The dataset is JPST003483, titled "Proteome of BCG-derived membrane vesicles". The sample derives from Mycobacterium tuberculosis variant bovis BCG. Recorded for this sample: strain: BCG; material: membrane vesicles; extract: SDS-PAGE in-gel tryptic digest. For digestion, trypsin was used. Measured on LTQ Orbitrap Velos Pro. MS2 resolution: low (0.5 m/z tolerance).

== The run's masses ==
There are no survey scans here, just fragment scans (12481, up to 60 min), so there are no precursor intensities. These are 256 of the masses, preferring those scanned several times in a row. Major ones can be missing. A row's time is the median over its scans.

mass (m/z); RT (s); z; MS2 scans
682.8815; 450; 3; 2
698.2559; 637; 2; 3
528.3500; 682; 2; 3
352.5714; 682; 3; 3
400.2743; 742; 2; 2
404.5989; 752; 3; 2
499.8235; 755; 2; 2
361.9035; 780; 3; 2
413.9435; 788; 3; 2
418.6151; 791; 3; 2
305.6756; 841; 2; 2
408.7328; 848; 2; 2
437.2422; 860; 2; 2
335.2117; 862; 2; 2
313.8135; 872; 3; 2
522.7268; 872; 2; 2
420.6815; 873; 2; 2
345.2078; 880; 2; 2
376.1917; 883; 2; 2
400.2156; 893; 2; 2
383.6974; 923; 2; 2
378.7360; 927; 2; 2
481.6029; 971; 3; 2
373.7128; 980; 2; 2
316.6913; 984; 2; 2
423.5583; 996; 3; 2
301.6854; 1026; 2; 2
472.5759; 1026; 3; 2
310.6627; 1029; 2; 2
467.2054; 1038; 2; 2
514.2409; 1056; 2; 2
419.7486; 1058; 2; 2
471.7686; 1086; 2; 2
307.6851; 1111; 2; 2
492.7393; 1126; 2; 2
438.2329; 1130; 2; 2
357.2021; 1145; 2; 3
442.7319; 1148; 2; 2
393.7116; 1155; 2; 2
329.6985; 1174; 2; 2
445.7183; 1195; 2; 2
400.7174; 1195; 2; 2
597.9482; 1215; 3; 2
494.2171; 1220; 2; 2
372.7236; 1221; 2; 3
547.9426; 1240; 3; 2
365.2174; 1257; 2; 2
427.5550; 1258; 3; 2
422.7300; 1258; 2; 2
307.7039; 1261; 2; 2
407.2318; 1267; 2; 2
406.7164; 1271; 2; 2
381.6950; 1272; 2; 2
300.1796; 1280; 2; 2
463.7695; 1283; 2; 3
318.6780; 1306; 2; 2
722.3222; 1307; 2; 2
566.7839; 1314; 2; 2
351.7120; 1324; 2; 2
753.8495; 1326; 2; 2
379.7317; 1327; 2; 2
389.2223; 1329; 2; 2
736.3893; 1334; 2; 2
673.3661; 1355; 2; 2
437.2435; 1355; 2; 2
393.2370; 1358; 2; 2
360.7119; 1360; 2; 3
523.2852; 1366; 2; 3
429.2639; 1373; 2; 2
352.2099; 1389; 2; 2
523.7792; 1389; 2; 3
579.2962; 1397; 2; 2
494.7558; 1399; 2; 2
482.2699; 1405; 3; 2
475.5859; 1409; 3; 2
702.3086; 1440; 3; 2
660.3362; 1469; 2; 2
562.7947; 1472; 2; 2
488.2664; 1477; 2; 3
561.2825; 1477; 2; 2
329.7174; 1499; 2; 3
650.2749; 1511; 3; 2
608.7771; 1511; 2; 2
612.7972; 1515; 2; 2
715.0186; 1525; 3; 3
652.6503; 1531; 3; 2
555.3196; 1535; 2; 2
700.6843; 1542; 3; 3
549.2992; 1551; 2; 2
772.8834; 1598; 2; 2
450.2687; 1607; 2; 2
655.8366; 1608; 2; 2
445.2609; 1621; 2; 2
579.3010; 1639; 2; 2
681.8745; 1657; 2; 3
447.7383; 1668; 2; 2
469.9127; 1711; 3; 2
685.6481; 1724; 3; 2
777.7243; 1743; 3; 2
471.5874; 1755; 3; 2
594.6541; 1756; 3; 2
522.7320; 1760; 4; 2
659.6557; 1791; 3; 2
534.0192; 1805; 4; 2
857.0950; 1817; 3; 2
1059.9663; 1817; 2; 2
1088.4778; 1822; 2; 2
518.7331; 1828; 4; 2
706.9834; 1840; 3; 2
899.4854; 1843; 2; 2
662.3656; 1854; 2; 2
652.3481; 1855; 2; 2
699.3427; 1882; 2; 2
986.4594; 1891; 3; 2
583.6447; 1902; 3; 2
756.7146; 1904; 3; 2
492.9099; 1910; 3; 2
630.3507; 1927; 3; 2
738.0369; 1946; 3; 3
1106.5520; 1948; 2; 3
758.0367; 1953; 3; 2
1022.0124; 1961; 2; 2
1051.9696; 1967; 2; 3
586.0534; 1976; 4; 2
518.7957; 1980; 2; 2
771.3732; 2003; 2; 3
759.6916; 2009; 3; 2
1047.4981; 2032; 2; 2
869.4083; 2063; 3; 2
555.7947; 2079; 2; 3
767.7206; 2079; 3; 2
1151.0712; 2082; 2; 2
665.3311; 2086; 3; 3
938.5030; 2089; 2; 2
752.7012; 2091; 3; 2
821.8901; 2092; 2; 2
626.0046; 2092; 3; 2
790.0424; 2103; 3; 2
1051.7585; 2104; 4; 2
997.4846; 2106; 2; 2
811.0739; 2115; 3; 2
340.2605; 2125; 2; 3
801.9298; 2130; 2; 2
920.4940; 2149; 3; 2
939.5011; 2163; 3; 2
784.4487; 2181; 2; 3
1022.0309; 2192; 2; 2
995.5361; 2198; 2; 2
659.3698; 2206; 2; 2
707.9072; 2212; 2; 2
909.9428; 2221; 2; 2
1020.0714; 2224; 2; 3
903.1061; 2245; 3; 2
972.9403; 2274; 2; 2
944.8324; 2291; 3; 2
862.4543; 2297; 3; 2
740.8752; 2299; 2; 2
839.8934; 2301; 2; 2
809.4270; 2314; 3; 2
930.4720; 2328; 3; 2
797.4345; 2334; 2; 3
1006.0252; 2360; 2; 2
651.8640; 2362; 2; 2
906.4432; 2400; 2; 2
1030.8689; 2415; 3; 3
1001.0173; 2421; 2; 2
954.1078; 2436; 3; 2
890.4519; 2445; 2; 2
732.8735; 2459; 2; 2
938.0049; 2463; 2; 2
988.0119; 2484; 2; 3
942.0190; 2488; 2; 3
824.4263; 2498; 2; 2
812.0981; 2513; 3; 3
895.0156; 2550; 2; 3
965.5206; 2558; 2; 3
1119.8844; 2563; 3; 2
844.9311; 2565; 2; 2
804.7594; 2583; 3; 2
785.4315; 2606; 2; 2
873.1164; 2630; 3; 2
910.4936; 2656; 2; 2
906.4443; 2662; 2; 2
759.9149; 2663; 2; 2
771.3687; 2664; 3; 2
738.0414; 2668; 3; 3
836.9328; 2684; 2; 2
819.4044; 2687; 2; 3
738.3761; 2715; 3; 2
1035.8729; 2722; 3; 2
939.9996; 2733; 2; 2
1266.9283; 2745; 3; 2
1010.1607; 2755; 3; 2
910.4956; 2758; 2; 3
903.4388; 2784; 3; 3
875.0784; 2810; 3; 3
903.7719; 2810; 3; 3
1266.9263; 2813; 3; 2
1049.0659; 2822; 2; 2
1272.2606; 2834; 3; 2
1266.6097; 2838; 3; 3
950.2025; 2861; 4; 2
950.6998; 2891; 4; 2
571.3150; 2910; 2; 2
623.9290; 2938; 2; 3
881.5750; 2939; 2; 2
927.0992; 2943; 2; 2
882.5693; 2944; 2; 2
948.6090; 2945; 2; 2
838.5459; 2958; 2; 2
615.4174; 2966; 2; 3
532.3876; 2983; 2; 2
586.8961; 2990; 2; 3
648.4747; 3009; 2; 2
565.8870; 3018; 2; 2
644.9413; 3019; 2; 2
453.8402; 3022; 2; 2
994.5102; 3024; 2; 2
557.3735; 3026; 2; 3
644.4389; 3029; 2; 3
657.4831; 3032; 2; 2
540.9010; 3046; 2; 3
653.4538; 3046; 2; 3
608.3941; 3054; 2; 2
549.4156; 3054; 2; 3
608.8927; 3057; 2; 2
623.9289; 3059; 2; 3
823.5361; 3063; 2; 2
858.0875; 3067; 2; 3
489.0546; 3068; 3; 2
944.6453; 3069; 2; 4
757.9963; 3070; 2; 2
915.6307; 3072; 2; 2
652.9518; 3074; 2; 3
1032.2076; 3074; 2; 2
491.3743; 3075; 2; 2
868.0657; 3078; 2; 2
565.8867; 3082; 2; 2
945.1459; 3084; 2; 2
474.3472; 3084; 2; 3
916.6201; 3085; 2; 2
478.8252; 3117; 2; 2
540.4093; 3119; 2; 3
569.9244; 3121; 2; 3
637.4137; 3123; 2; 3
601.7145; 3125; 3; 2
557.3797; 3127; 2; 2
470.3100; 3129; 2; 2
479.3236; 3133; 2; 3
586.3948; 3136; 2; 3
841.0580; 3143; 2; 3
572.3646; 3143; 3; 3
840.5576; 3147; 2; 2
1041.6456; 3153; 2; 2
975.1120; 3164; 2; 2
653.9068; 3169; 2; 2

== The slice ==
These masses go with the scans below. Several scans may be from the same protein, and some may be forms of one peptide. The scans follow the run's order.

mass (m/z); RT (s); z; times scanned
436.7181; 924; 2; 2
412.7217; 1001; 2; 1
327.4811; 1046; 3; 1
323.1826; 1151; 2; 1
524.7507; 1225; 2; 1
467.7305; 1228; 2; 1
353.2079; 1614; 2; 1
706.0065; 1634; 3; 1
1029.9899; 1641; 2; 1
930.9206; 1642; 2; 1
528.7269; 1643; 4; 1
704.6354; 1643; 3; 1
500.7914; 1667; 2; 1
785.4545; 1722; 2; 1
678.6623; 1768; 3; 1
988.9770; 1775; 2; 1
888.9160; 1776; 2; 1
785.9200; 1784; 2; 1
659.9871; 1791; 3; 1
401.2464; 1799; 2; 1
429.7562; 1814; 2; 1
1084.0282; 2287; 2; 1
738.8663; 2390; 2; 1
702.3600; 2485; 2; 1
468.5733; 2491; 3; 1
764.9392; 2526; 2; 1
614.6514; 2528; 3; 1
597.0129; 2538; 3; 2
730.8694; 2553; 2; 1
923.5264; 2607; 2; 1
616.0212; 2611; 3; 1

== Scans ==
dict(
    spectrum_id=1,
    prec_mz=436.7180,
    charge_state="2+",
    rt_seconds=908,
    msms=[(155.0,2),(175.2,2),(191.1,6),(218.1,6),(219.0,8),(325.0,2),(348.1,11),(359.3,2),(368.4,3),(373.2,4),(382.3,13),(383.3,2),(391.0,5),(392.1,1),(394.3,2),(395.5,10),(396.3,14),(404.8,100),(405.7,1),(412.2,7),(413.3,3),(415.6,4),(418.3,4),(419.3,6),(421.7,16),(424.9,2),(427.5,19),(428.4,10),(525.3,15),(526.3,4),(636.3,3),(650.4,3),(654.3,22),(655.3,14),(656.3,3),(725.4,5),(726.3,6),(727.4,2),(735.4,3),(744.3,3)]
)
Fragment annotation: 218.1 = y2 +AK | 412.2 = y3 +H[Carbamidomethyl] | 525.3 = y4 +L | 654.3 = y5 +E | 725.4 = y6 +A | 219.0 = b2 +M[Oxidation]A | 348.1 = b3 +E | 655.3 = b5 +LH[Carbamidomethyl] | 726.3 = b6 +A | 636.3 = y5-H2O | 191.1 = a2 | 427.5 = p-H2O 2+ | 526.3 = y4 isotope | 656.3 = b5 isotope | 727.4 = b6 isotope
Likeliest peptide: M[Oxidation]AELH[Carbamidomethyl]AK - 90%

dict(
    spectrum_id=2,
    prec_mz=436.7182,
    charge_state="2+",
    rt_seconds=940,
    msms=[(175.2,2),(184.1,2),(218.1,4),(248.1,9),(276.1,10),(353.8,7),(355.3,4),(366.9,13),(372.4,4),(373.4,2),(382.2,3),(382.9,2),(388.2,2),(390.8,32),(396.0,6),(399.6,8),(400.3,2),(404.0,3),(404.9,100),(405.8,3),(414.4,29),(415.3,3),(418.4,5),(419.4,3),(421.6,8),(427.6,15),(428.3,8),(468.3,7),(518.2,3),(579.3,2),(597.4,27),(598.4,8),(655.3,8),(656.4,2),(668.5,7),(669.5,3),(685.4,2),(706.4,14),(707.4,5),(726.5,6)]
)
The same precursor as scan 1. A modification may sit on another residue here, which would move the fragments between the two sites. The peaks in common include that scan's b5, b6 and y2.
Fragment annotation: 218.1 = y2 +AK | 355.3 = y3 +H | 468.3 = y4 +L | 597.4 = y5 +E | 668.5 = y6 +A | 276.1 = b2 +[Carbamidomethyl]-M[Oxidation]A | 518.2 = b4 +EL | 655.3 = b5 +H | 726.5 = b6 +A | 579.3 = y5-H2O | 248.1 = a2 | 427.6 = p-H2O 2+ | 598.4 = y5 isotope | 656.4 = b5 isotope | 669.5 = y6 isotope
Likeliest peptide: [Carbamidomethyl]-M[Oxidation]AELHAK - 90%

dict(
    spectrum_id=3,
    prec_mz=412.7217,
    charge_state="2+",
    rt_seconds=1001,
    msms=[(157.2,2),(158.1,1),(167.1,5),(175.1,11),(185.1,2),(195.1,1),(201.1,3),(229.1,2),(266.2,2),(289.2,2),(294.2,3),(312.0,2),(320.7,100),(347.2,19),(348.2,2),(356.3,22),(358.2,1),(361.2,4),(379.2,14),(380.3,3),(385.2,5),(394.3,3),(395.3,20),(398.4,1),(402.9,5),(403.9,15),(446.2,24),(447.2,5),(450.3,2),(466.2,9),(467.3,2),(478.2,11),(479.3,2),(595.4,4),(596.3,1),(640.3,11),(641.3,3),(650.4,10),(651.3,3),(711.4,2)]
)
Fragment annotation: 175.1 = y1 +R | 347.2 = y3 +GD | 446.2 = y4 +V | 640.3 = y5 +H[Carbamidomethyl] | 320.7 = y5 2+ | 356.3 = y6 2+ +A | 185.1 = b2 +LA | 379.2 = b3 +H[Carbamidomethyl] | 478.2 = b4 +V | 650.4 = b6 +GD | 167.1 = b2-H2O | 361.2 = b3-H2O | 450.3 = a4 | 403.9 = p-H2O 2+ | 380.3 = b3 isotope | 447.2 = y4 isotope | 479.3 = b4 isotope | 641.3 = y5 isotope | 651.3 = b6 isotope
Likeliest peptide: LAH[Carbamidomethyl]VGDR - 90%

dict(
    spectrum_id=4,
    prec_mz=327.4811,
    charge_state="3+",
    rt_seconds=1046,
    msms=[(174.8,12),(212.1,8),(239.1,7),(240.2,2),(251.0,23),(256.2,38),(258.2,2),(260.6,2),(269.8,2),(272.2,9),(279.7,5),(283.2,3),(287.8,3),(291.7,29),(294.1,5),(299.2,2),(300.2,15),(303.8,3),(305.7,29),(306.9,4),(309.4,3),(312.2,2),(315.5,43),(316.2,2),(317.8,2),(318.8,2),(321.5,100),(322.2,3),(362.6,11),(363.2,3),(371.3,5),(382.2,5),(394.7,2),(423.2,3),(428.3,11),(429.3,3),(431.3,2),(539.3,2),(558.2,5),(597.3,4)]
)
Fragment annotation: 322.2 = y2 +M[Oxidation]R | 423.2 = y3 +T | 212.1 = y3 2+ | 239.1 = b2 +TH | 558.2 = b5 +FGD | 279.7 = b5 2+ | 362.6 = y6-H2O 2+ | 321.5 = p-H2O 3+
Likeliest peptide: THFGDTM[Oxidation]R - 98%

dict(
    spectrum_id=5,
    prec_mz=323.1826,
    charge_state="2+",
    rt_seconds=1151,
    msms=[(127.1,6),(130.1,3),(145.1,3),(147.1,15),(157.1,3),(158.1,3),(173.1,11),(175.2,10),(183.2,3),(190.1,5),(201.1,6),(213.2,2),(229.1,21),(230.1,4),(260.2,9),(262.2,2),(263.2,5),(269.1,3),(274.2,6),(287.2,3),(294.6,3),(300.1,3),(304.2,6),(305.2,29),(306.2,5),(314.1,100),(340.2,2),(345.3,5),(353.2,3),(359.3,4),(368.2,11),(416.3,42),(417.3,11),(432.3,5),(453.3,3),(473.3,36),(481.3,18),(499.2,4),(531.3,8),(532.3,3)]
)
Fragment annotation: 147.1 = y1 +K | 260.2 = y2 +L | 359.3 = y3 +V | 416.3 = y4 +G | 473.3 = y5 +G | 173.1 = b2 +GD | 230.1 = b3 +G | 287.2 = b4 +G | 499.2 = b6 +VL | 130.1 = y1-NH3 | 269.1 = b4-H2O | 368.2 = b5-H2O | 481.3 = b6-H2O | 145.1 = a2 | 314.1 = p-H2O 2+ | 417.3 = y4 isotope
Likeliest peptide: GDGGVLK - 99%

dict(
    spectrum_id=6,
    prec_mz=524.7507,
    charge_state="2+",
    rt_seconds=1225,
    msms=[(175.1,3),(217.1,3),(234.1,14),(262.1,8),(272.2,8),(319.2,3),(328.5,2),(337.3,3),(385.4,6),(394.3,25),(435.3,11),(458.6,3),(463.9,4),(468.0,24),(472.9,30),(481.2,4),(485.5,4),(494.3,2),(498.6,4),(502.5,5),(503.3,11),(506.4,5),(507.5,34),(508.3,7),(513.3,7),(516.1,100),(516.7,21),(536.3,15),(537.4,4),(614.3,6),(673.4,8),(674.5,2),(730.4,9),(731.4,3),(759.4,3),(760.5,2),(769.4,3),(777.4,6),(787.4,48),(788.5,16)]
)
Fragment annotation: 175.1 = y1 +R | 272.2 = y2 +P | 435.3 = y3 +Y | 536.3 = y4 +T | 673.4 = y5 +H | 337.3 = y5 2+ | 730.4 = y6 +G | 787.4 = y7 +G | 394.3 = y7 2+ | 468.0 = y8 2+ +F | 262.1 = b2 +NF | 319.2 = b3 +G | 513.3 = b5 +GH | 614.3 = b6 +T | 777.4 = b7 +Y | 769.4 = y7-H2O | 759.4 = b7-H2O | 234.1 = a2 | 516.1 = p-H2O 2+ | 537.4 = y4 isotope | 674.5 = y5 isotope | 731.4 = y6 isotope | 788.5 = y7 isotope
Likeliest peptide: NFGGHTYPR - 99%

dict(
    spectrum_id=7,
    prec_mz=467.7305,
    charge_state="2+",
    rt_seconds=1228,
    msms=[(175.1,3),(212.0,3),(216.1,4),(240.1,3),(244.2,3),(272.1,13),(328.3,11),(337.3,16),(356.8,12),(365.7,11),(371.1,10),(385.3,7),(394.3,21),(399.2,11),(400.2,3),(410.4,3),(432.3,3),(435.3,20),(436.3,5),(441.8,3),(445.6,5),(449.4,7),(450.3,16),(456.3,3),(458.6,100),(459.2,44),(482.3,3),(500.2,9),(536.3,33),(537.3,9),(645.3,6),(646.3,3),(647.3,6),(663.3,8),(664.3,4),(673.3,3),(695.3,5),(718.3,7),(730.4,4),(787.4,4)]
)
Against scan 6, this peptide measures about 114.04 Da lighter. Recurring here: scan 6's y2, y3, y4, y5, y5 2+, y6, y7 and y7 2+. Shifted by that mass: that scan's b5 to 399.2 (b4 here), b6 to 500.2 (b5 here), b7 to 663.3 (b6 here).
Fragment annotation: 175.1 = y1 +R | 272.1 = y2 +P | 435.3 = y3 +Y | 536.3 = y4 +T | 673.3 = y5 +H | 337.3 = y5 2+ | 730.4 = y6 +G | 365.7 = y6 2+ | 787.4 = y7 +G | 394.3 = y7 2+ | 399.2 = b4 | 500.2 = b5 +T | 663.3 = b6 +Y | 328.3 = y5-H2O 2+ | 356.8 = y6-H2O 2+ | 244.2 = b3-H2O | 482.3 = b5-H2O | 645.3 = b6-H2O | 458.6 = p-H2O 2+ | 400.2 = b4 isotope | 436.3 = y3 isotope | 537.3 = y4 isotope | 646.3 = b6-H2O isotope | 664.3 = b6 isotope
Likeliest peptide: FGGHTYPR - 99%

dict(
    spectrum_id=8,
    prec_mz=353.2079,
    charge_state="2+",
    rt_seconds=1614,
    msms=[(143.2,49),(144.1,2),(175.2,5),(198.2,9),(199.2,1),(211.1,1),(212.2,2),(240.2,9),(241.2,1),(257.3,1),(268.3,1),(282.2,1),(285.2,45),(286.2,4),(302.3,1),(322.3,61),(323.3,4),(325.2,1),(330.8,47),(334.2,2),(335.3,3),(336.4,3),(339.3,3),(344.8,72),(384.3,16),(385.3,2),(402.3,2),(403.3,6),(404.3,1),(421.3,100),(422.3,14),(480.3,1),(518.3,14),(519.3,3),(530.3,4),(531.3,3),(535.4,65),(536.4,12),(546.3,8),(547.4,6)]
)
Fragment annotation: -
Likeliest peptide: no peptide assigned

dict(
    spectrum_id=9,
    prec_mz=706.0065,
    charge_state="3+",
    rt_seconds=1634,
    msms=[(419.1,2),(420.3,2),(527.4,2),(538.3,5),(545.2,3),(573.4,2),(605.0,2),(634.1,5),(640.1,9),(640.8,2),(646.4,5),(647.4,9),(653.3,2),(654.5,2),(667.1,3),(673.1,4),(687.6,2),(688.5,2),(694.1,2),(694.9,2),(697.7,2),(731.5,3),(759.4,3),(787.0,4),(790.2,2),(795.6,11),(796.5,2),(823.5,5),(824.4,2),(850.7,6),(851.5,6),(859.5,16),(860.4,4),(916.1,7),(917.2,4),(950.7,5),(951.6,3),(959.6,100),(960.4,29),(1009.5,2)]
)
Fragment annotation: 538.3 = y4 | 653.3 = y5 +D | 823.5 = y7 +LG | 731.5 = y12 2+ | 795.6 = y13 2+ +Q | 859.5 = y14 2+ +Q | 916.1 = y15 2+ +L | 959.6 = y16 2+ +S | 640.1 = y16 3+ | 647.4 = b11 2+ | 824.4 = y7 isotope
Likeliest peptide: VVSLQQEDH[Carbamidomethyl]AELGDYEAR - 35%; or VVSLQQEDHAE[Carbamidomethyl]LGDYEAR - 25%; or VVSLQQE[Carbamidomethyl]DHAELGDYEAR - 5%; or VVSLQQED[Carbamidomethyl]HAELGDYEAR - 5%
The peaks do not settle the modification site.

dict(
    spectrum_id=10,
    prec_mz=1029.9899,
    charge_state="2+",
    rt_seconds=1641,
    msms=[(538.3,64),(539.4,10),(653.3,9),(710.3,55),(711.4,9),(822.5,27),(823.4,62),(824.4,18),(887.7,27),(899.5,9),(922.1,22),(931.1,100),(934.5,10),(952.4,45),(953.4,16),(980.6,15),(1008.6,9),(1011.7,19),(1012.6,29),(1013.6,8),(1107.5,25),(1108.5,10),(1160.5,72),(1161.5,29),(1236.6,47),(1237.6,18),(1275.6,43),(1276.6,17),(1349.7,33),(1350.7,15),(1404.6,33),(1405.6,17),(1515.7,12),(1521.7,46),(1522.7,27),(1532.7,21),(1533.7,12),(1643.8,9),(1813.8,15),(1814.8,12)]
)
Fragment annotation: 538.3 = y4 | 653.3 = y5 +D | 710.3 = y6 +G | 823.4 = y7 +L | 952.4 = y8 +E | 1160.5 = y10 +HA | 1275.6 = y11 +D | 1404.6 = y12 +E | 1532.7 = y13 +Q | 887.7 = y15 2+ +LQ | 931.1 = y16 2+ +S | 980.6 = y17 2+ +V | 899.5 = b8 | 1107.5 = b10 +HA | 1236.6 = b11 +E | 1349.7 = b12 +L | 1521.7 = b14 +GD | 1813.8 = b16 +YE | 934.5 = y8-H2O | 1515.7 = y13-NH3 | 1643.8 = y14-NH3 | 922.1 = y16-H2O 2+ | 539.4 = y4 isotope | 711.4 = y6 isotope | 824.4 = y7 isotope | 953.4 = y8 isotope | 1108.5 = b10 isotope | 1161.5 = y10 isotope | 1237.6 = b11 isotope | 1276.6 = y11 isotope | 1350.7 = b12 isotope | 1405.6 = y12 isotope | 1522.7 = b14 isotope | 1533.7 = y13 isotope | 1814.8 = b16 isotope
Likeliest peptide: VVSLQQEDHAELGDYEAR - 99%

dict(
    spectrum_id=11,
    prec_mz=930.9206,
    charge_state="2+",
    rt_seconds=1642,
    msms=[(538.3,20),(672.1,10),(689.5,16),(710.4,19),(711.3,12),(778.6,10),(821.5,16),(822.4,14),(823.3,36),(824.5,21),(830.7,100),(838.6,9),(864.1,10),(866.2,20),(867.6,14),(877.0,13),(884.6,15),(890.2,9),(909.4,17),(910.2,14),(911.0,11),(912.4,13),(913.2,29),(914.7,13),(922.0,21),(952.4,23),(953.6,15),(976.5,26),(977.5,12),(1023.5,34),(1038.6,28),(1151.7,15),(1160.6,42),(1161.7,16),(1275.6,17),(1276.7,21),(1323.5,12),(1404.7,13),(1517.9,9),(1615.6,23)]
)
Relative to scan 10, this peptide measures about 198.14 Da lighter. Shared peaks include that scan's y4, y6, y7, y8, y10, y11 and y12. Moved by the same mass: scan 10's b10 to 909.4 (b8 here), b11 to 1038.6 (b9 here), b12 to 1151.7 (b10 here), b14 to 1323.5 (b12 here), b16 to 1615.6 (b14 here).
Fragment annotation: 538.3 = y4 | 710.4 = y6 +GD | 823.3 = y7 +L | 952.4 = y8 +E | 1023.5 = y9 +A | 1160.6 = y10 +H | 1275.6 = y11 +D | 1404.7 = y12 +E | 830.7 = y14 2+ +QQ | 838.6 = b7 | 909.4 = b8 +A | 1038.6 = b9 +E | 1151.7 = b10 +L | 1323.5 = b12 +GD | 1615.6 = b14 +YE | 821.5 = b7-NH3 | 922.0 = p-H2O 2+ | 1161.7 = y10 isotope
Likeliest peptide: SLQQEDHAELGDYEAR - 99%

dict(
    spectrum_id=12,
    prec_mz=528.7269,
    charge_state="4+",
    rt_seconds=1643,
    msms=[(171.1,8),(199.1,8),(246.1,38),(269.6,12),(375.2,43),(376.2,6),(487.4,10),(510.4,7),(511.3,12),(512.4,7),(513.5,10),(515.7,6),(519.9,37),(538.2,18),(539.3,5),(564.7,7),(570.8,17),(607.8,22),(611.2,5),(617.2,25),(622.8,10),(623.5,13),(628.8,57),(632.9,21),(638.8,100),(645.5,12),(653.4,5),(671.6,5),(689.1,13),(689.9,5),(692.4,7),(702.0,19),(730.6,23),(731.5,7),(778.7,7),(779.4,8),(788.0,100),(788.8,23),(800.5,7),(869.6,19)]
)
Fragment annotation: 246.1 = y2 +AR | 375.2 = y3 +E | 538.2 = y4 +Y | 269.6 = y4 2+ | 653.4 = y5 +D | 199.1 = b2 +VV | 645.5 = b11 2+ | 702.0 = b12 2+ +L | 730.6 = b13 2+ +G | 788.0 = b14 2+ +D | 869.6 = b15 2+ +Y | 778.7 = b14-H2O 2+ | 171.1 = a2 | 376.2 = y3 isotope | 539.3 = y4 isotope
Likeliest peptide: VVSLQQEDHAELGDYEAR plus an iron(III) ion in place of three protons (+52.911 Da), site not determined - 90%

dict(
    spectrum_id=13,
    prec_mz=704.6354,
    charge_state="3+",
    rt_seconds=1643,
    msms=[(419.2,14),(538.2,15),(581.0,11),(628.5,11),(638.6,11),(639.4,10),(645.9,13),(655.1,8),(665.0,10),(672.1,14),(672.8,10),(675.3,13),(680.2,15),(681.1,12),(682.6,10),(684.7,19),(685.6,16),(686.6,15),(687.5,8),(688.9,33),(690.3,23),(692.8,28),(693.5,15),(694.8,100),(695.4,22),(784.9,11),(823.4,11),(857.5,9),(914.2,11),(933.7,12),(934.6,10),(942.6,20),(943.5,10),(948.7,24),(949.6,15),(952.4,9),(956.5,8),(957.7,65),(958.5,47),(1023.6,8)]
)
Relative to scan 10, this peptide measures about 52.92 Da heavier. The peaks in common include that scan's y4 and y7. Shifted by that mass, divided by the ion's charge: that scan's y15 2+ to 914.2, y16 2+ to 957.7.
Fragment annotation: 538.2 = y4 | 823.4 = y7 +LGD | 1023.6 = y9 +AE | 857.5 = y14 2+ | 914.2 = y15 2+ +L | 957.7 = y16 2+ +S | 581.0 = y10 2+ or b10 2+ | 638.6 = y11 2+ or y16 3+ | 952.4 = y8 or b8
Likeliest peptide: VVSLQQEDHAELGDYEAR + an iron(III) ion in place of three protons (+52.911 Da) (site open) - 90%

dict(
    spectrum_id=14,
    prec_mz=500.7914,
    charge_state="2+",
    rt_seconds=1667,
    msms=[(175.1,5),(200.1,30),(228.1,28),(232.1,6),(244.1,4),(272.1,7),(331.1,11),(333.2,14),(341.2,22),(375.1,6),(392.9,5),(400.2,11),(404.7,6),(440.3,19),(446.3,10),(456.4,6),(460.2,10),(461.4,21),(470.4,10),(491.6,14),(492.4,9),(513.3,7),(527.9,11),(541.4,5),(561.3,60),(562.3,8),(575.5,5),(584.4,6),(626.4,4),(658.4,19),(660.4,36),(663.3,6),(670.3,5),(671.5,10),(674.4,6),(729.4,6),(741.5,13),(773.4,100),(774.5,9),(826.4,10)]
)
Fragment annotation: 175.1 = y1 +R | 331.1 = y3 +GV | 460.2 = y4 +E | 561.3 = y5 +T | 660.4 = y6 +V | 773.4 = y7 +L | 228.1 = b2 +[Carbamidomethyl]-GI | 341.2 = b3 +L | 440.3 = b4 +V | 541.4 = b5 +T | 670.3 = b6 +E | 826.4 = b8 +GV | 272.1 = y5-H2O 2+ | 200.1 = a2 | 513.3 = a5 | 491.6 = p-H2O 2+ | 562.3 = y5 isotope | 774.5 = y7 isotope
Likeliest peptide: [Carbamidomethyl]-GILVTEGVR - 70%

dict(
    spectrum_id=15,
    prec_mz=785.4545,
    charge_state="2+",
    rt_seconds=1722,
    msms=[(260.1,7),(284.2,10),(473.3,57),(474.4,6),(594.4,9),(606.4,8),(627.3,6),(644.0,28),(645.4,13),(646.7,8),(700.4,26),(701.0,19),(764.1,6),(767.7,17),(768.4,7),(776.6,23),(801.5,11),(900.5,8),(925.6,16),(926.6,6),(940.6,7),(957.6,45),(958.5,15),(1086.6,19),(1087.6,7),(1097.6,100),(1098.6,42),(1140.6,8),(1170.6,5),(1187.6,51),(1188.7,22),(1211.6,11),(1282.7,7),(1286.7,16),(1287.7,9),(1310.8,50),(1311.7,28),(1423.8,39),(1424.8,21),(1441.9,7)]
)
Against scan 5, the neutral mass is about 924.54 Da heavier. Recurring here: scan 5's y2 and y5. Shifted by that mass: that scan's b2 to 1097.6 (b11 here), b4 to 1211.6 (b13 here), b6 to 1423.8 (b15 here).
Fragment annotation: 260.1 = y2 +LK | 473.3 = y5 +GGV | 645.4 = y7 +GD | 801.5 = y8 +R | 900.5 = y9 +V | 957.6 = y10 +G | 1086.6 = y11 +E | 1187.6 = y12 +T | 594.4 = y12 2+ | 1286.7 = y13 +V | 644.0 = y13 2+ | 700.4 = y14 2+ +L | 284.2 = b3 +GIL | 925.6 = b9 | 1097.6 = b11 +GD | 1211.6 = b13 +GG | 606.4 = b13 2+ | 1310.8 = b14 +V | 1423.8 = b15 +L | 627.3 = y7-H2O | 940.6 = y10-NH3 | 1170.6 = y12-NH3 | 1282.7 = a14 | 776.6 = p-H2O 2+ | 474.4 = y5 isotope | 926.6 = b9 isotope | 958.5 = y10 isotope | 1087.6 = y11 isotope | 1098.6 = b11 isotope | 1188.7 = y12 isotope | 1287.7 = y13 isotope | 1311.7 = b14 isotope | 1424.8 = b15 isotope
Likeliest peptide: GILVTEGVRGDGGVLK - 99%

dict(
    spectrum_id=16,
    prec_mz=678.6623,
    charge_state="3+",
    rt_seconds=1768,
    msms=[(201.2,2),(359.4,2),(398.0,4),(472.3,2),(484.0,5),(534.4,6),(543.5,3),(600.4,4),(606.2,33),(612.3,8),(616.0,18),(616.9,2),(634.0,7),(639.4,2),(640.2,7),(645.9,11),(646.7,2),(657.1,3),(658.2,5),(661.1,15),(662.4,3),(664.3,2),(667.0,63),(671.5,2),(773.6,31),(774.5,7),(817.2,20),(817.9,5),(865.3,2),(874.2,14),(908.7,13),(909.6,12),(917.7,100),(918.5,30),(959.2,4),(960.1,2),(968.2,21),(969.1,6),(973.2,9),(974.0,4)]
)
Fragment annotation: 359.4 = y3 +ALR | 543.5 = y5 +AL | 398.0 = y7 2+ +GH[Carbamidomethyl] | 484.0 = y9 2+ +GD | 534.4 = y10 2+ +T | 616.0 = y11 2+ +Y | 773.6 = y13 2+ +WE | 817.2 = y14 2+ +S | 917.7 = y16 2+ +SN | 968.2 = y17 2+ +T | 645.9 = y17 3+ | 201.2 = b2 +VT | 606.2 = y16-H2O 3+ | 658.2 = b6-NH3 | 874.2 = y15 2+ or b16 2+ | 908.7 = y16-H2O 2+ or y16-NH3 2+
Likeliest peptide: VTSNSWEYTGDGH[Carbamidomethyl]ALALR - 60%; or VTSNSWEYTGD[Carbamidomethyl]GHALALR - 5%
The peaks do not settle the modification site.

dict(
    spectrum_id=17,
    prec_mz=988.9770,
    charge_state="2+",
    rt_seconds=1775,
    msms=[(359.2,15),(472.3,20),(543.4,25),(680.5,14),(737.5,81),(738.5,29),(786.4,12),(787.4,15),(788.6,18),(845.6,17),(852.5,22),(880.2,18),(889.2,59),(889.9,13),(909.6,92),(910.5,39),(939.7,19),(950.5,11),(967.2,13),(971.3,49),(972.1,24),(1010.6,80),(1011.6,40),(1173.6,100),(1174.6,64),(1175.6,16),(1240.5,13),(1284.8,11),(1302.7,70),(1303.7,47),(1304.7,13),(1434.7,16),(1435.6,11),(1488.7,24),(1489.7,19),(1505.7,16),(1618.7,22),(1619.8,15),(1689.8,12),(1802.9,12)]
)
Fragment annotation: 359.2 = y3 +ALR | 472.3 = y4 +L | 543.4 = y5 +A | 680.5 = y6 +H | 737.5 = y7 +G | 852.5 = y8 +D | 909.6 = y9 +G | 1010.6 = y10 +T | 1173.6 = y11 +Y | 1302.7 = y12 +E | 1488.7 = y13 +W | 788.6 = y14 2+ +S | 1689.8 = y15 +N | 889.2 = y16 2+ +S | 939.7 = y17 2+ +T | 1240.5 = b11 | 1434.7 = b13 +GH | 1505.7 = b14 +A | 1618.7 = b15 +L | 1802.9 = b17 +AL | 880.2 = y16-H2O 2+ | 786.4 = b7-H2O | 787.4 = b7-NH3 | 950.5 = b8-NH3 | 845.6 = y15 2+ or b16 2+ | 738.5 = y7 isotope | 910.5 = y9 isotope | 1011.6 = y10 isotope | 1174.6 = y11 isotope | 1303.7 = y12 isotope | 1435.6 = b13 isotope | 1489.7 = y13 isotope | 1619.8 = b15 isotope
Likeliest peptide: VTSNSWEYTGDGHALALR - 99%

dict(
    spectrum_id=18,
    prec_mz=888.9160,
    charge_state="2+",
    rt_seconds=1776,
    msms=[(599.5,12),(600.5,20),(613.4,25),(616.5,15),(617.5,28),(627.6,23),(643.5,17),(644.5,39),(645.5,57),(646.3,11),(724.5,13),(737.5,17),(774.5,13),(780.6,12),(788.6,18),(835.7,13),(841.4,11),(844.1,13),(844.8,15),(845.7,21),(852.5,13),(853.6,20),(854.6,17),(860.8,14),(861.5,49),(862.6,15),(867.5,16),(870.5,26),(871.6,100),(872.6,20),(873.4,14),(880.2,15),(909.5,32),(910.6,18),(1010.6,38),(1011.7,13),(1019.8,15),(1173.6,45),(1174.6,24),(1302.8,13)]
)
Against scan 17, the neutral mass is about 200.12 Da lighter. Shared peaks include that scan's y7, y8, y9, y10, y11, y12 and y14 2+.
Fragment annotation: 737.5 = y7 | 852.5 = y8 +D | 909.5 = y9 +G | 1010.6 = y10 +T | 1173.6 = y11 +Y | 1302.8 = y12 +E | 788.6 = y14 2+ +SW | 845.7 = y15 2+ +N | 880.2 = p-H2O 2+ | 910.6 = y9 isotope | 1011.7 = y10 isotope | 1174.6 = y11 isotope
Likeliest peptide: SNSWEYTGDGHALALR - 99%

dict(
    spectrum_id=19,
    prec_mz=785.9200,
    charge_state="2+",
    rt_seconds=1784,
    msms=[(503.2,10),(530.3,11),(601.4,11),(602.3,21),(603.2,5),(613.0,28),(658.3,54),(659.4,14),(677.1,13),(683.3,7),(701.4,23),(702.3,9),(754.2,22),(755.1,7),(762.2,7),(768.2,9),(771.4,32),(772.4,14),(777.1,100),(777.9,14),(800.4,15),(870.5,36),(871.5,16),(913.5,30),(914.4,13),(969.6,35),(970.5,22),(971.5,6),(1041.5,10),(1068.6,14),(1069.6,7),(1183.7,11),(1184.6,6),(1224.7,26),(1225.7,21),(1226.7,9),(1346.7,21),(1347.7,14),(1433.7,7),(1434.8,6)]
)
Fragment annotation: 530.3 = y6 | 601.4 = y7 +A | 658.3 = y8 +G | 771.4 = y9 +I | 870.5 = y10 +V | 969.6 = y11 +V | 1068.6 = y12 +V | 1183.7 = y13 +D | 1346.7 = y14 +Y | 1433.7 = y15 +S | 503.2 = b4 | 602.3 = b5 +V | 701.4 = b6 +V | 800.4 = b7 +V | 913.5 = b8 +I | 1041.5 = b10 +GA | 683.3 = b6-H2O | 777.1 = p-H2O 2+ | 603.2 = b5 isotope | 659.4 = y8 isotope | 702.3 = b6 isotope | 772.4 = y9 isotope | 871.5 = y10 isotope | 914.4 = b8 isotope | 1069.6 = y12 isotope | 1184.6 = y13 isotope | 1347.7 = y14 isotope | 1434.8 = y15 isotope
Likeliest peptide: HSYDVVVIGAGGAGLR - 99%

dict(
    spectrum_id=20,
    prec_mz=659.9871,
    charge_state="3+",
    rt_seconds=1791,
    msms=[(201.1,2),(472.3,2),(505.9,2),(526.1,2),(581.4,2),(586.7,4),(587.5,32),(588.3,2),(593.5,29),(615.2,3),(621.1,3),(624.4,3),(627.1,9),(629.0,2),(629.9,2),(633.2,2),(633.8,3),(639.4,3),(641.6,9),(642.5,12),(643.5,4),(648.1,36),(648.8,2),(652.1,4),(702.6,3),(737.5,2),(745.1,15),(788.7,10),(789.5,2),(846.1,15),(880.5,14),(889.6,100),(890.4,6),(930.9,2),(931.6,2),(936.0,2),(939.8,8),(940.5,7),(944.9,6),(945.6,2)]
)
Relative to scan 17, this peptide measures about 1.00 Da heavier. Shared peaks include that scan's y14 2+, y16 2+ and y17 2+.
Fragment annotation: 505.9 = y10 2+ | 587.5 = y11 2+ +Y | 652.1 = y12 2+ +E | 788.7 = y14 2+ +SW | 889.6 = y16 2+ +SN[Deamidated] | 593.5 = y16 3+ | 939.8 = y17 2+ +T | 627.1 = y17 3+ | 880.5 = y16-H2O 2+ | 745.1 = y13 2+ or b14-H2O 2+ | 846.1 = y15 2+ or b16 2+
Likeliest peptide: VTSN[Deamidated]SWEYTGDGHALALR - 85%; or VTSNSWEYTGDGHALALR with an M+1 precursor - 5%
The 1 Da shift has two readings: isotope or deamidation.

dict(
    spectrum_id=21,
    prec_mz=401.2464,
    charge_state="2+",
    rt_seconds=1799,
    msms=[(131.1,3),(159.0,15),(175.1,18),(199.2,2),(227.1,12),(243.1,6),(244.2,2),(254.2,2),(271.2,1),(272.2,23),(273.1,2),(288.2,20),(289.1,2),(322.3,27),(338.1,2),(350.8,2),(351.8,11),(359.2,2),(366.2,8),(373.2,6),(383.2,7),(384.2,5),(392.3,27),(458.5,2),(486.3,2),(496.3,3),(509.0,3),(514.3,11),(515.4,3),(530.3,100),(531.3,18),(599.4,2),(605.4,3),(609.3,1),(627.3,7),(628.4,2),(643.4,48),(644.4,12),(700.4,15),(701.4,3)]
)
Fragment annotation: 175.1 = y1 +R | 288.2 = y2 +I | 530.3 = y4 +EL | 643.4 = y5 +L | 322.3 = y5 2+ | 700.4 = y6 +G | 159.0 = b2 +TG | 272.2 = b3 +L | 514.3 = b5 +EL | 627.3 = b6 +I | 254.2 = b3-H2O | 496.3 = b5-H2O | 609.3 = b6-H2O | 131.1 = a2 | 373.2 = a4 | 486.3 = a5 | 392.3 = p-H2O 2+ | 515.4 = b5 isotope | 531.3 = y4 isotope | 628.4 = b6 isotope | 644.4 = y5 isotope | 701.4 = y6 isotope
Likeliest peptide: TGLELIR - 95%

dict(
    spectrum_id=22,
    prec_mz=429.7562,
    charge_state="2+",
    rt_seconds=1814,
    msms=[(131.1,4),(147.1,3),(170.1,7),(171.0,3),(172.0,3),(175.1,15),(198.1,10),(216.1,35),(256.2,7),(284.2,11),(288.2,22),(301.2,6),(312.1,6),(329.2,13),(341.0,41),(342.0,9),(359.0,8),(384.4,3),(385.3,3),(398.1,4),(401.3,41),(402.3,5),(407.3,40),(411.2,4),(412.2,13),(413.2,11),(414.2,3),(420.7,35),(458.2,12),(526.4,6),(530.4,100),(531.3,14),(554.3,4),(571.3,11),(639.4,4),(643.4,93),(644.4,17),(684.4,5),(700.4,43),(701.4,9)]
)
Against scan 21, this peptide measures about 57.02 Da heavier. Shared peaks include that scan's y1, y2, y4, y5 and y6. Shifted by that mass: scan 21's b2 to 216.1, b3 to 329.2, b5 to 571.3, b6 to 684.4.
Fragment annotation: 175.1 = y1 +R | 288.2 = y2 +I | 401.3 = y3 +L | 530.4 = y4 +E | 643.4 = y5 +L | 700.4 = y6 +G | 216.1 = b2 +[Carbamidomethyl]-TG | 329.2 = b3 +L | 458.2 = b4 +E | 571.3 = b5 +L | 684.4 = b6 +I | 384.4 = y3-NH3 | 198.1 = b2-H2O | 312.1 = b3-NH3 | 554.3 = b5-NH3 | 131.1 = a1 | 301.2 = a3 | 420.7 = p-H2O 2+ | 402.3 = y3 isotope | 531.3 = y4 isotope | 644.4 = y5 isotope | 701.4 = y6 isotope
Likeliest peptide: [Carbamidomethyl]-TGLELIR - 80%

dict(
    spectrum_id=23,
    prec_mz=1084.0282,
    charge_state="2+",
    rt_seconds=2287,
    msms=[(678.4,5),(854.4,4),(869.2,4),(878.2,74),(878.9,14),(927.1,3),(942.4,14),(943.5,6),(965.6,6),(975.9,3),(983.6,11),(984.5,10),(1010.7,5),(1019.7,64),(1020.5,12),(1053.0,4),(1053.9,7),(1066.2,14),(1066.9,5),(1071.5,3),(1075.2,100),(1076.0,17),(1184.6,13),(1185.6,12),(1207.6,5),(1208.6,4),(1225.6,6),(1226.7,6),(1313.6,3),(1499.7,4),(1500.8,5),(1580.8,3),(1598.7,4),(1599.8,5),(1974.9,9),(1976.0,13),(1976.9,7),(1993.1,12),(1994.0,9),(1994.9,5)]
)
Fragment annotation: 678.4 = y6 | 942.4 = y8 +TY | 1071.5 = y9 +E | 1184.6 = y10 +L | 1313.6 = y11 +E | 1499.7 = y12 +W | 1598.7 = y13 +V | 878.2 = y14 2+ +R | 1019.7 = y17 2+ +APD | 854.4 = b7 | 983.6 = b8 +E | 1225.6 = b10 +LE | 1993.1 = b17 | 1580.8 = y13-H2O | 1010.7 = y17-H2O 2+ | 965.6 = b8-H2O | 1207.6 = b10-H2O | 1599.8 = b14-H2O | 1974.9 = b17-H2O | 1976.0 = b17-NH3 | 1075.2 = p-H2O 2+ | 943.5 = y8 isotope | 1185.6 = y10 isotope | 1226.7 = b10 isotope | 1976.9 = b17-NH3 isotope | 1994.0 = b17 isotope
Likeliest peptide: EAPDRVWELETYGALFDR - 99%

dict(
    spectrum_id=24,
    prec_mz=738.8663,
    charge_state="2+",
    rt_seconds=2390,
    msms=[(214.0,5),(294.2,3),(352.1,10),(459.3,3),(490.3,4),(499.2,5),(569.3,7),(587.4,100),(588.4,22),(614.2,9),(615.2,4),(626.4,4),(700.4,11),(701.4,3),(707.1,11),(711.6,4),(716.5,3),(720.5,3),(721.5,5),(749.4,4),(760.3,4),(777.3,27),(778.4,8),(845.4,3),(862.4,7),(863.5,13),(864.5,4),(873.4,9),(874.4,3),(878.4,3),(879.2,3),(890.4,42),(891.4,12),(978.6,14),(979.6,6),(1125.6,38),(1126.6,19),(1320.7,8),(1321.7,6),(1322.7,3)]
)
Fragment annotation: 294.2 = y2 +FK | 490.3 = y4 +PV | 587.4 = y5 +P | 700.4 = y6 +I | 863.5 = y7 +Y | 978.6 = y8 +D | 1125.6 = y9 +F | 352.1 = b2 +[Carbamidomethyl]-FM[Oxidation] | 499.2 = b3 +F | 614.2 = b4 +D | 777.3 = b5 +Y | 890.4 = b6 +I | 569.3 = y5-H2O | 760.3 = b5-NH3 | 873.4 = b6-NH3 | 749.4 = a5 | 862.4 = a6 | 588.4 = y5 isotope | 615.2 = b4 isotope | 701.4 = y6 isotope | 778.4 = b5 isotope | 864.5 = y7 isotope | 874.4 = b6-NH3 isotope | 891.4 = b6 isotope | 979.6 = y8 isotope | 1126.6 = y9 isotope
Likeliest peptide: [Carbamidomethyl]-FM[Oxidation]FDYIPPVFK - 85%

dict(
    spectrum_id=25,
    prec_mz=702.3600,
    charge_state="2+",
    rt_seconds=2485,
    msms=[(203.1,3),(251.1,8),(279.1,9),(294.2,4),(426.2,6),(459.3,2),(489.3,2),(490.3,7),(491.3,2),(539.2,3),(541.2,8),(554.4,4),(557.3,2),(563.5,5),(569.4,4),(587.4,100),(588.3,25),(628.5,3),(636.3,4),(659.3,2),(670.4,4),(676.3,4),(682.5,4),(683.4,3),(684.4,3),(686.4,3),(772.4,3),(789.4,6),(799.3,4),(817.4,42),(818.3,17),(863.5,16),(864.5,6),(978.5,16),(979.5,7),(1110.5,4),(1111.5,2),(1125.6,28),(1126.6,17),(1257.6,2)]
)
Relative to scan 24, this peptide measures about 73.01 Da lighter. Shared peaks include scan 24's y2, y4, y5, y7, y8 and y9. Shifted by that mass: that scan's b2 to 279.1, b3 to 426.2, b4 to 541.2, b6 to 817.4.
Fragment annotation: 294.2 = y2 +FK | 490.3 = y4 +PV | 587.4 = y5 +P | 863.5 = y7 +YI | 978.5 = y8 +D | 1125.6 = y9 +F | 563.5 = y9 2+ | 279.1 = b2 +FM | 426.2 = b3 +F | 541.2 = b4 +D | 817.4 = b6 +YI | 1110.5 = b9 +PPV | 1257.6 = b10 +F | 569.4 = y5-H2O | 682.5 = y6-H2O | 554.4 = y9-H2O 2+ | 686.4 = b5-H2O | 799.3 = b6-H2O | 251.1 = a2 | 676.3 = a5 | 789.4 = a6 | 491.3 = y4 isotope | 588.3 = y5 isotope | 818.3 = b6 isotope | 864.5 = y7 isotope | 979.5 = y8 isotope | 1111.5 = b9 isotope | 1126.6 = y9 isotope
Likeliest peptide: FMFDYIPPVFK - 99%

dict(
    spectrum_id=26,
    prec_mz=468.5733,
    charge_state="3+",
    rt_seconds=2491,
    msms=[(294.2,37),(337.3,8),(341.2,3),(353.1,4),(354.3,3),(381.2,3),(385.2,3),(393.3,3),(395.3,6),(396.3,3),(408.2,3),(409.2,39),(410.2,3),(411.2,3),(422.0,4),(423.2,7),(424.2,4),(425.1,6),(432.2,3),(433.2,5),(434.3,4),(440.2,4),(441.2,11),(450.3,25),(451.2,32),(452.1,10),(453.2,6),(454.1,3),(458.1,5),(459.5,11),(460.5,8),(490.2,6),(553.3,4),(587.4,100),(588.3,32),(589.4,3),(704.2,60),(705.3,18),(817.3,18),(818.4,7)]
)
The same neutral mass as scan 25, at another charge and at about the same time. Shared peaks include scan 25's b6, y4 and y5.
Fragment annotation: 393.3 = y3 +VFK | 490.2 = y4 +P | 587.4 = y5 +P | 432.2 = y7 2+ +YI | 704.2 = b5 | 817.3 = b6 +I | 409.2 = b6 2+ | 408.2 = b3-H2O | 294.2 = y2 or y5 2+ | 588.3 = y5 isotope | 705.3 = b5 isotope | 818.4 = b6 isotope
Likeliest peptide: FMFDYIPPVFK - 99%

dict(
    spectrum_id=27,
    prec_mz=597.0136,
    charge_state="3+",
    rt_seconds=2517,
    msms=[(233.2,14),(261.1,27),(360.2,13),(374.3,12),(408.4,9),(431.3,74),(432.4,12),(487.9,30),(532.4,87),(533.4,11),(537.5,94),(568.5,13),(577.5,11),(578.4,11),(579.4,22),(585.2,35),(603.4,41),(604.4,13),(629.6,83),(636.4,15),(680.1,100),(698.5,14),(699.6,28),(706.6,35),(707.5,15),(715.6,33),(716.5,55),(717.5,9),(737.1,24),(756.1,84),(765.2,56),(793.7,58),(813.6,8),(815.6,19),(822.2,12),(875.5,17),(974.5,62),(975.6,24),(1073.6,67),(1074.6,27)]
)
Fragment annotation: 374.3 = y4 | 431.3 = y5 +G | 532.4 = y6 +T | 603.4 = y7 +A | 716.5 = y8 +L | 815.6 = y9 +V | 408.4 = y9 2+ | 577.5 = y13 2+ | 715.6 = y15 2+ +FE | 765.2 = y16 2+ +V | 261.1 = b2 +FI | 360.2 = b3 +V | 636.4 = b5 +FE | 875.5 = b8 +APA | 974.5 = b9 +V | 487.9 = b9 2+ | 1073.6 = b10 +V | 537.5 = b10 2+ | 629.6 = b12 2+ +LA | 680.1 = b13 2+ +T | 737.1 = b15 2+ +GG | 793.7 = b16 2+ +I | 822.2 = b17 2+ +G | 698.5 = y8-H2O | 568.5 = y13-H2O 2+ | 699.6 = b14-H2O 2+ | 233.2 = a2 | 432.4 = y5 isotope | 533.4 = y6 isotope | 604.4 = y7 isotope | 717.5 = y8 isotope | 975.6 = b9 isotope | 1074.6 = b10 isotope
Likeliest peptide: FIVFEAPAVVLATGGIGK - 99%

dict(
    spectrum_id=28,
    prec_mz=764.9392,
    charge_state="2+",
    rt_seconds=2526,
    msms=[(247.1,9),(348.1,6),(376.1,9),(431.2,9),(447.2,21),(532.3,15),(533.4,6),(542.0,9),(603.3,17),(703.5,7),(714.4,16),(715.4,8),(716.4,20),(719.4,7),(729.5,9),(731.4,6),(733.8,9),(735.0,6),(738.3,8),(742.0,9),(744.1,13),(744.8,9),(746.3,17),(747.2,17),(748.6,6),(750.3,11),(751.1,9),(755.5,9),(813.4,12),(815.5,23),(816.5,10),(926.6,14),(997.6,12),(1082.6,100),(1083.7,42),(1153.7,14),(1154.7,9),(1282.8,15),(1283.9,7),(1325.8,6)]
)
Against scan 27, this peptide measures about 260.16 Da lighter. Recurring here: scan 27's y5, y6, y7, y8 and y9. Moved by the same mass: that scan's b5 to 376.1 (b3 here), b9 to 714.4 (b7 here), b10 to 813.4 (b8 here).
Fragment annotation: 431.2 = y5 | 532.3 = y6 +T | 603.3 = y7 +A | 716.4 = y8 +L | 815.5 = y9 +V | 1082.6 = y12 +PAV | 542.0 = y12 2+ | 1153.7 = y13 +A | 1282.8 = y14 +E | 247.1 = b2 +VF | 376.1 = b3 +E | 447.2 = b4 +A | 714.4 = b7 +PAV | 813.4 = b8 +V | 926.6 = b9 +L | 997.6 = b10 +A | 1325.8 = b14 | 348.1 = a3 | 533.4 = y6 isotope | 816.5 = y9 isotope | 1083.7 = y12 isotope | 1154.7 = y13 isotope | 1283.9 = y14 isotope
Likeliest peptide: VFEAPAVVLATGGIGK - 99%

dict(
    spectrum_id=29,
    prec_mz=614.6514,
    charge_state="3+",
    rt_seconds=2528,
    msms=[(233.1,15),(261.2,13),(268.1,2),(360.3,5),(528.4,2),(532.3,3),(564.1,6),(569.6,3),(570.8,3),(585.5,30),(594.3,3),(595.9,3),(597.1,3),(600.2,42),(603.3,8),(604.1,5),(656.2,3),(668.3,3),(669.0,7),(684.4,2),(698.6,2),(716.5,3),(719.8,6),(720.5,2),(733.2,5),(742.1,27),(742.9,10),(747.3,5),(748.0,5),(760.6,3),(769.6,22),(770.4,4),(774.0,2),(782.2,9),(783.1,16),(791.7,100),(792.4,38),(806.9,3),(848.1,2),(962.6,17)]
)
Fragment annotation: 532.3 = y6 | 603.3 = y7 +A | 716.5 = y8 +L | 668.3 = y14 2+ | 791.7 = y16 2+ +VF | 848.1 = y17 2+ +I | 261.2 = b2 +FI | 360.3 = b3 +V | 233.1 = a2 | 742.1 = y15 2+ or b6-H2O
Likeliest peptide: FIVFEAPAVVLATGGIGK + an iron(III) ion in place of three protons (+52.911 Da) (site open) - 40%

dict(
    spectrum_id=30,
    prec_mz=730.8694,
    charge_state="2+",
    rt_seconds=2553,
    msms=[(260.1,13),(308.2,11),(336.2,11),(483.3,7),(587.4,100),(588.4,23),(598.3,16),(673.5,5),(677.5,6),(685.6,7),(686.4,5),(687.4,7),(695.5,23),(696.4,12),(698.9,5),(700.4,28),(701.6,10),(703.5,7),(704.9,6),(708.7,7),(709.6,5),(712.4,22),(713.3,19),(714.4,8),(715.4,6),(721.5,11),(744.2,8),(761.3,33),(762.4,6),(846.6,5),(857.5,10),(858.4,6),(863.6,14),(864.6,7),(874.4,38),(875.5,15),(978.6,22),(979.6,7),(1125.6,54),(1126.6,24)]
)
Against scan 25, the neutral mass is about 57.02 Da heavier. Recurring here: scan 25's y5, y7, y8 and y9. Moved by the same mass: scan 25's b2 to 336.2, b3 to 483.3, b4 to 598.3, b6 to 874.4.
Fragment annotation: 587.4 = y5 | 700.4 = y6 +I | 863.6 = y7 +Y | 978.6 = y8 +D | 1125.6 = y9 +F | 336.2 = b2 +[Carbamidomethyl]-FM | 483.3 = b3 +F | 598.3 = b4 +D | 761.3 = b5 +Y | 874.4 = b6 +I | 846.6 = y7-NH3 | 308.2 = a2 | 588.4 = y5 isotope | 701.6 = y6 isotope | 762.4 = b5 isotope | 864.6 = y7 isotope | 875.5 = b6 isotope | 979.6 = y8 isotope | 1126.6 = y9 isotope
Likeliest peptide: [Carbamidomethyl]-FMFDYIPPVFK - 70%

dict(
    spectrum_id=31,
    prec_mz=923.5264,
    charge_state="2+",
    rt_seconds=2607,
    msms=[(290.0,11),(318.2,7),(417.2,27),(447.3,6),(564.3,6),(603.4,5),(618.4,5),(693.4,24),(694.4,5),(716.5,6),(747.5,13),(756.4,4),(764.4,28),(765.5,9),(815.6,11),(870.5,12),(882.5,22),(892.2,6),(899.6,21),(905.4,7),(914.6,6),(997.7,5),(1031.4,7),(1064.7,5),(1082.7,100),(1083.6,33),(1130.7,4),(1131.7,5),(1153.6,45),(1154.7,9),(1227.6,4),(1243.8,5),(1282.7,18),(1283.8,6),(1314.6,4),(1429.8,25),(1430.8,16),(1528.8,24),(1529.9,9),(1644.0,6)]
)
Compared with scan 27, this peptide measures about 57.02 Da heavier. The peaks in common include scan 27's y7, y8 and y9. Moved by the same mass: that scan's b2 to 318.2, b3 to 417.2, b5 to 693.4, b9 to 1031.4, b10 to 1130.7.
Fragment annotation: 603.4 = y7 | 716.5 = y8 +L | 815.6 = y9 +V | 1082.7 = y12 +PAV | 1153.6 = y13 +A | 1282.7 = y14 +E | 1429.8 = y15 +F | 1528.8 = y16 +V | 318.2 = b2 +[Carbamidomethyl]-FI | 417.2 = b3 +V | 564.3 = b4 +F | 693.4 = b5 +E | 764.4 = b6 +A | 1031.4 = b9 +PAV | 1130.7 = b10 +V | 1243.8 = b11 +L | 1314.6 = b12 +A | 1064.7 = y12-H2O | 290.0 = a2 | 694.4 = b5 isotope | 765.5 = b6 isotope | 1083.6 = y12 isotope | 1154.7 = y13 isotope | 1283.8 = y14 isotope | 1430.8 = y15 isotope
Likeliest peptide: [Carbamidomethyl]-FIVFEAPAVVLATGGIGK - 70%

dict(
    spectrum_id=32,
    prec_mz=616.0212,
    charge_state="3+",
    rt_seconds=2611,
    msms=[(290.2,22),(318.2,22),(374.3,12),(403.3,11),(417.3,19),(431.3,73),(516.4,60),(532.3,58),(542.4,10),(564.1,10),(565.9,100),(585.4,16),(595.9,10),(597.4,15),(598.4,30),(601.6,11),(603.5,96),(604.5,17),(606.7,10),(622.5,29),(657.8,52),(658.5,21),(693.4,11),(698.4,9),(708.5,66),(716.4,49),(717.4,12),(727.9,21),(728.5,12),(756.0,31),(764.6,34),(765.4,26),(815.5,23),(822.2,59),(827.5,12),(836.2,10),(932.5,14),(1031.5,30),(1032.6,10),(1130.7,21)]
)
Relative to scan 27, the neutral mass is about 57.02 Da heavier. The peaks in common include scan 27's y4, y5, y6, y7, y8 and y9. Shifted by that mass: scan 27's b2 to 318.2, b3 to 417.3, b5 to 693.4, b8 to 932.5, b9 to 1031.5.
Fragment annotation: 374.3 = y4 | 431.3 = y5 +G | 532.3 = y6 +T | 603.5 = y7 +A | 716.4 = y8 +L | 815.5 = y9 +V | 318.2 = b2 +[Carbamidomethyl]-FI | 417.3 = b3 +V | 693.4 = b5 +FE | 932.5 = b8 +APA | 1031.5 = b9 +V | 516.4 = b9 2+ | 1130.7 = b10 +V | 565.9 = b10 2+ | 622.5 = b11 2+ +L | 657.8 = b12 2+ +A | 708.5 = b13 2+ +T | 822.2 = b16 2+ +GGI | 585.4 = y7-H2O | 698.4 = y8-H2O | 290.2 = a2 | 604.5 = y7 isotope | 717.4 = y8 isotope | 1032.6 = b9 isotope
Likeliest peptide: [Carbamidomethyl]-FIVFEAPAVVLATGGIGK - 70%

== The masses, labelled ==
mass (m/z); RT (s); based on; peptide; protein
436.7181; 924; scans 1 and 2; M[Oxidation]AELH[Carbamidomethyl]AK; Succinate dehydrogenase (A0A045J128)
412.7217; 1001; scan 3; LAH[Carbamidomethyl]VGDR; Succinate dehydrogenase (A0A045J128)
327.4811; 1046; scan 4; THFGDTM[Oxidation]R; Succinate dehydrogenase (A0A045J128)
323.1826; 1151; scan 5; GDGGVLK; Succinate dehydrogenase (A0A045J128)
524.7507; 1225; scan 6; NFGGHTYPR; Succinate dehydrogenase (A0A045J128)
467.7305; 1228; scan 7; FGGHTYPR; Succinate dehydrogenase (A0A045J128)
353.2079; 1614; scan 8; not assigned; -
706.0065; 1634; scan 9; VVSLQQEDH[Carbamidomethyl]AELGDYEAR (only a guess); Succinate dehydrogenase (A0A045J128), if the peptide is right
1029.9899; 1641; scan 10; VVSLQQEDHAELGDYEAR; Succinate dehydrogenase (A0A045J128)
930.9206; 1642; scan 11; SLQQEDHAELGDYEAR; Succinate dehydrogenase (A0A045J128)
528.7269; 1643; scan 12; VVSLQQEDHAELGDYEAR, carrying an iron(III) ion in place of three protons (+52.911 Da) at an undetermined site; Succinate dehydrogenase (A0A045J128)
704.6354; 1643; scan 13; VVSLQQEDHAELGDYEAR with an iron(III) ion in place of three protons (+52.911 Da) (unlocalised); Succinate dehydrogenase (A0A045J128)
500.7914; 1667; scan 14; [Carbamidomethyl]-GILVTEGVR (uncertain); Succinate dehydrogenase (A0A045J128), if the peptide is right
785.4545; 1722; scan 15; GILVTEGVRGDGGVLK; Succinate dehydrogenase (A0A045J128)
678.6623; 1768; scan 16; VTSNSWEYTGDGH[Carbamidomethyl]ALALR (uncertain); Succinate dehydrogenase (A0A045J128), if the peptide is right
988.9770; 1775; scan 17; VTSNSWEYTGDGHALALR; Succinate dehydrogenase (A0A045J128)
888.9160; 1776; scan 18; SNSWEYTGDGHALALR; Succinate dehydrogenase (A0A045J128)
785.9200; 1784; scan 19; HSYDVVVIGAGGAGLR; Succinate dehydrogenase (A0A045J128)
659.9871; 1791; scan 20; VTSN[Deamidated]SWEYTGDGHALALR; Succinate dehydrogenase (A0A045J128)
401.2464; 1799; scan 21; TGLELIR; Succinate dehydrogenase (A0A045J128)
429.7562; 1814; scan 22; [Carbamidomethyl]-TGLELIR (uncertain); Succinate dehydrogenase (A0A045J128), if the peptide is right
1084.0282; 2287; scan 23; EAPDRVWELETYGALFDR; Succinate dehydrogenase (A0A045J128)
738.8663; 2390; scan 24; [Carbamidomethyl]-FM[Oxidation]FDYIPPVFK; Succinate dehydrogenase (A0A045J128)
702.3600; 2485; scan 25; FMFDYIPPVFK; Succinate dehydrogenase (A0A045J128)
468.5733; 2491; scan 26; FMFDYIPPVFK; Succinate dehydrogenase (A0A045J128)
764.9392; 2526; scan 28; VFEAPAVVLATGGIGK; Succinate dehydrogenase (A0A045J128)
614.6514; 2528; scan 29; FIVFEAPAVVLATGGIGK + an iron(III) ion in place of three protons (+52.911 Da) (site open) (only a guess); Succinate dehydrogenase (A0A045J128), if the peptide is right
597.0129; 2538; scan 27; FIVFEAPAVVLATGGIGK; Succinate dehydrogenase (A0A045J128)
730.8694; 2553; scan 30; [Carbamidomethyl]-FMFDYIPPVFK (uncertain); Succinate dehydrogenase (A0A045J128), if the peptide is right
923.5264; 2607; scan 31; [Carbamidomethyl]-FIVFEAPAVVLATGGIGK (uncertain); Succinate dehydrogenase (A0A045J128), if the peptide is right
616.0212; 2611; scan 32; [Carbamidomethyl]-FIVFEAPAVVLATGGIGK (uncertain); Succinate dehydrogenase (A0A045J128), if the peptide is right

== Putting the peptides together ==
- Scans 1, 2, 3, 4, 5, 6, 7, 10, 11, 12, 13, 15, 17, 18, 19, 20, 21, 23, 24, 25, 26, 27 and 28: 17 peptides of Succinate dehydrogenase (sdhA_1, A0A045J128). These scans cover residues 7-22, 69-76, 86-110, 120-142, 148-165, 197-214, 218-235, 261-276 and 283-293 of its 646 residues. Scans 9, 14, 16, 22, 29, 30, 31 and 32 may belong here too.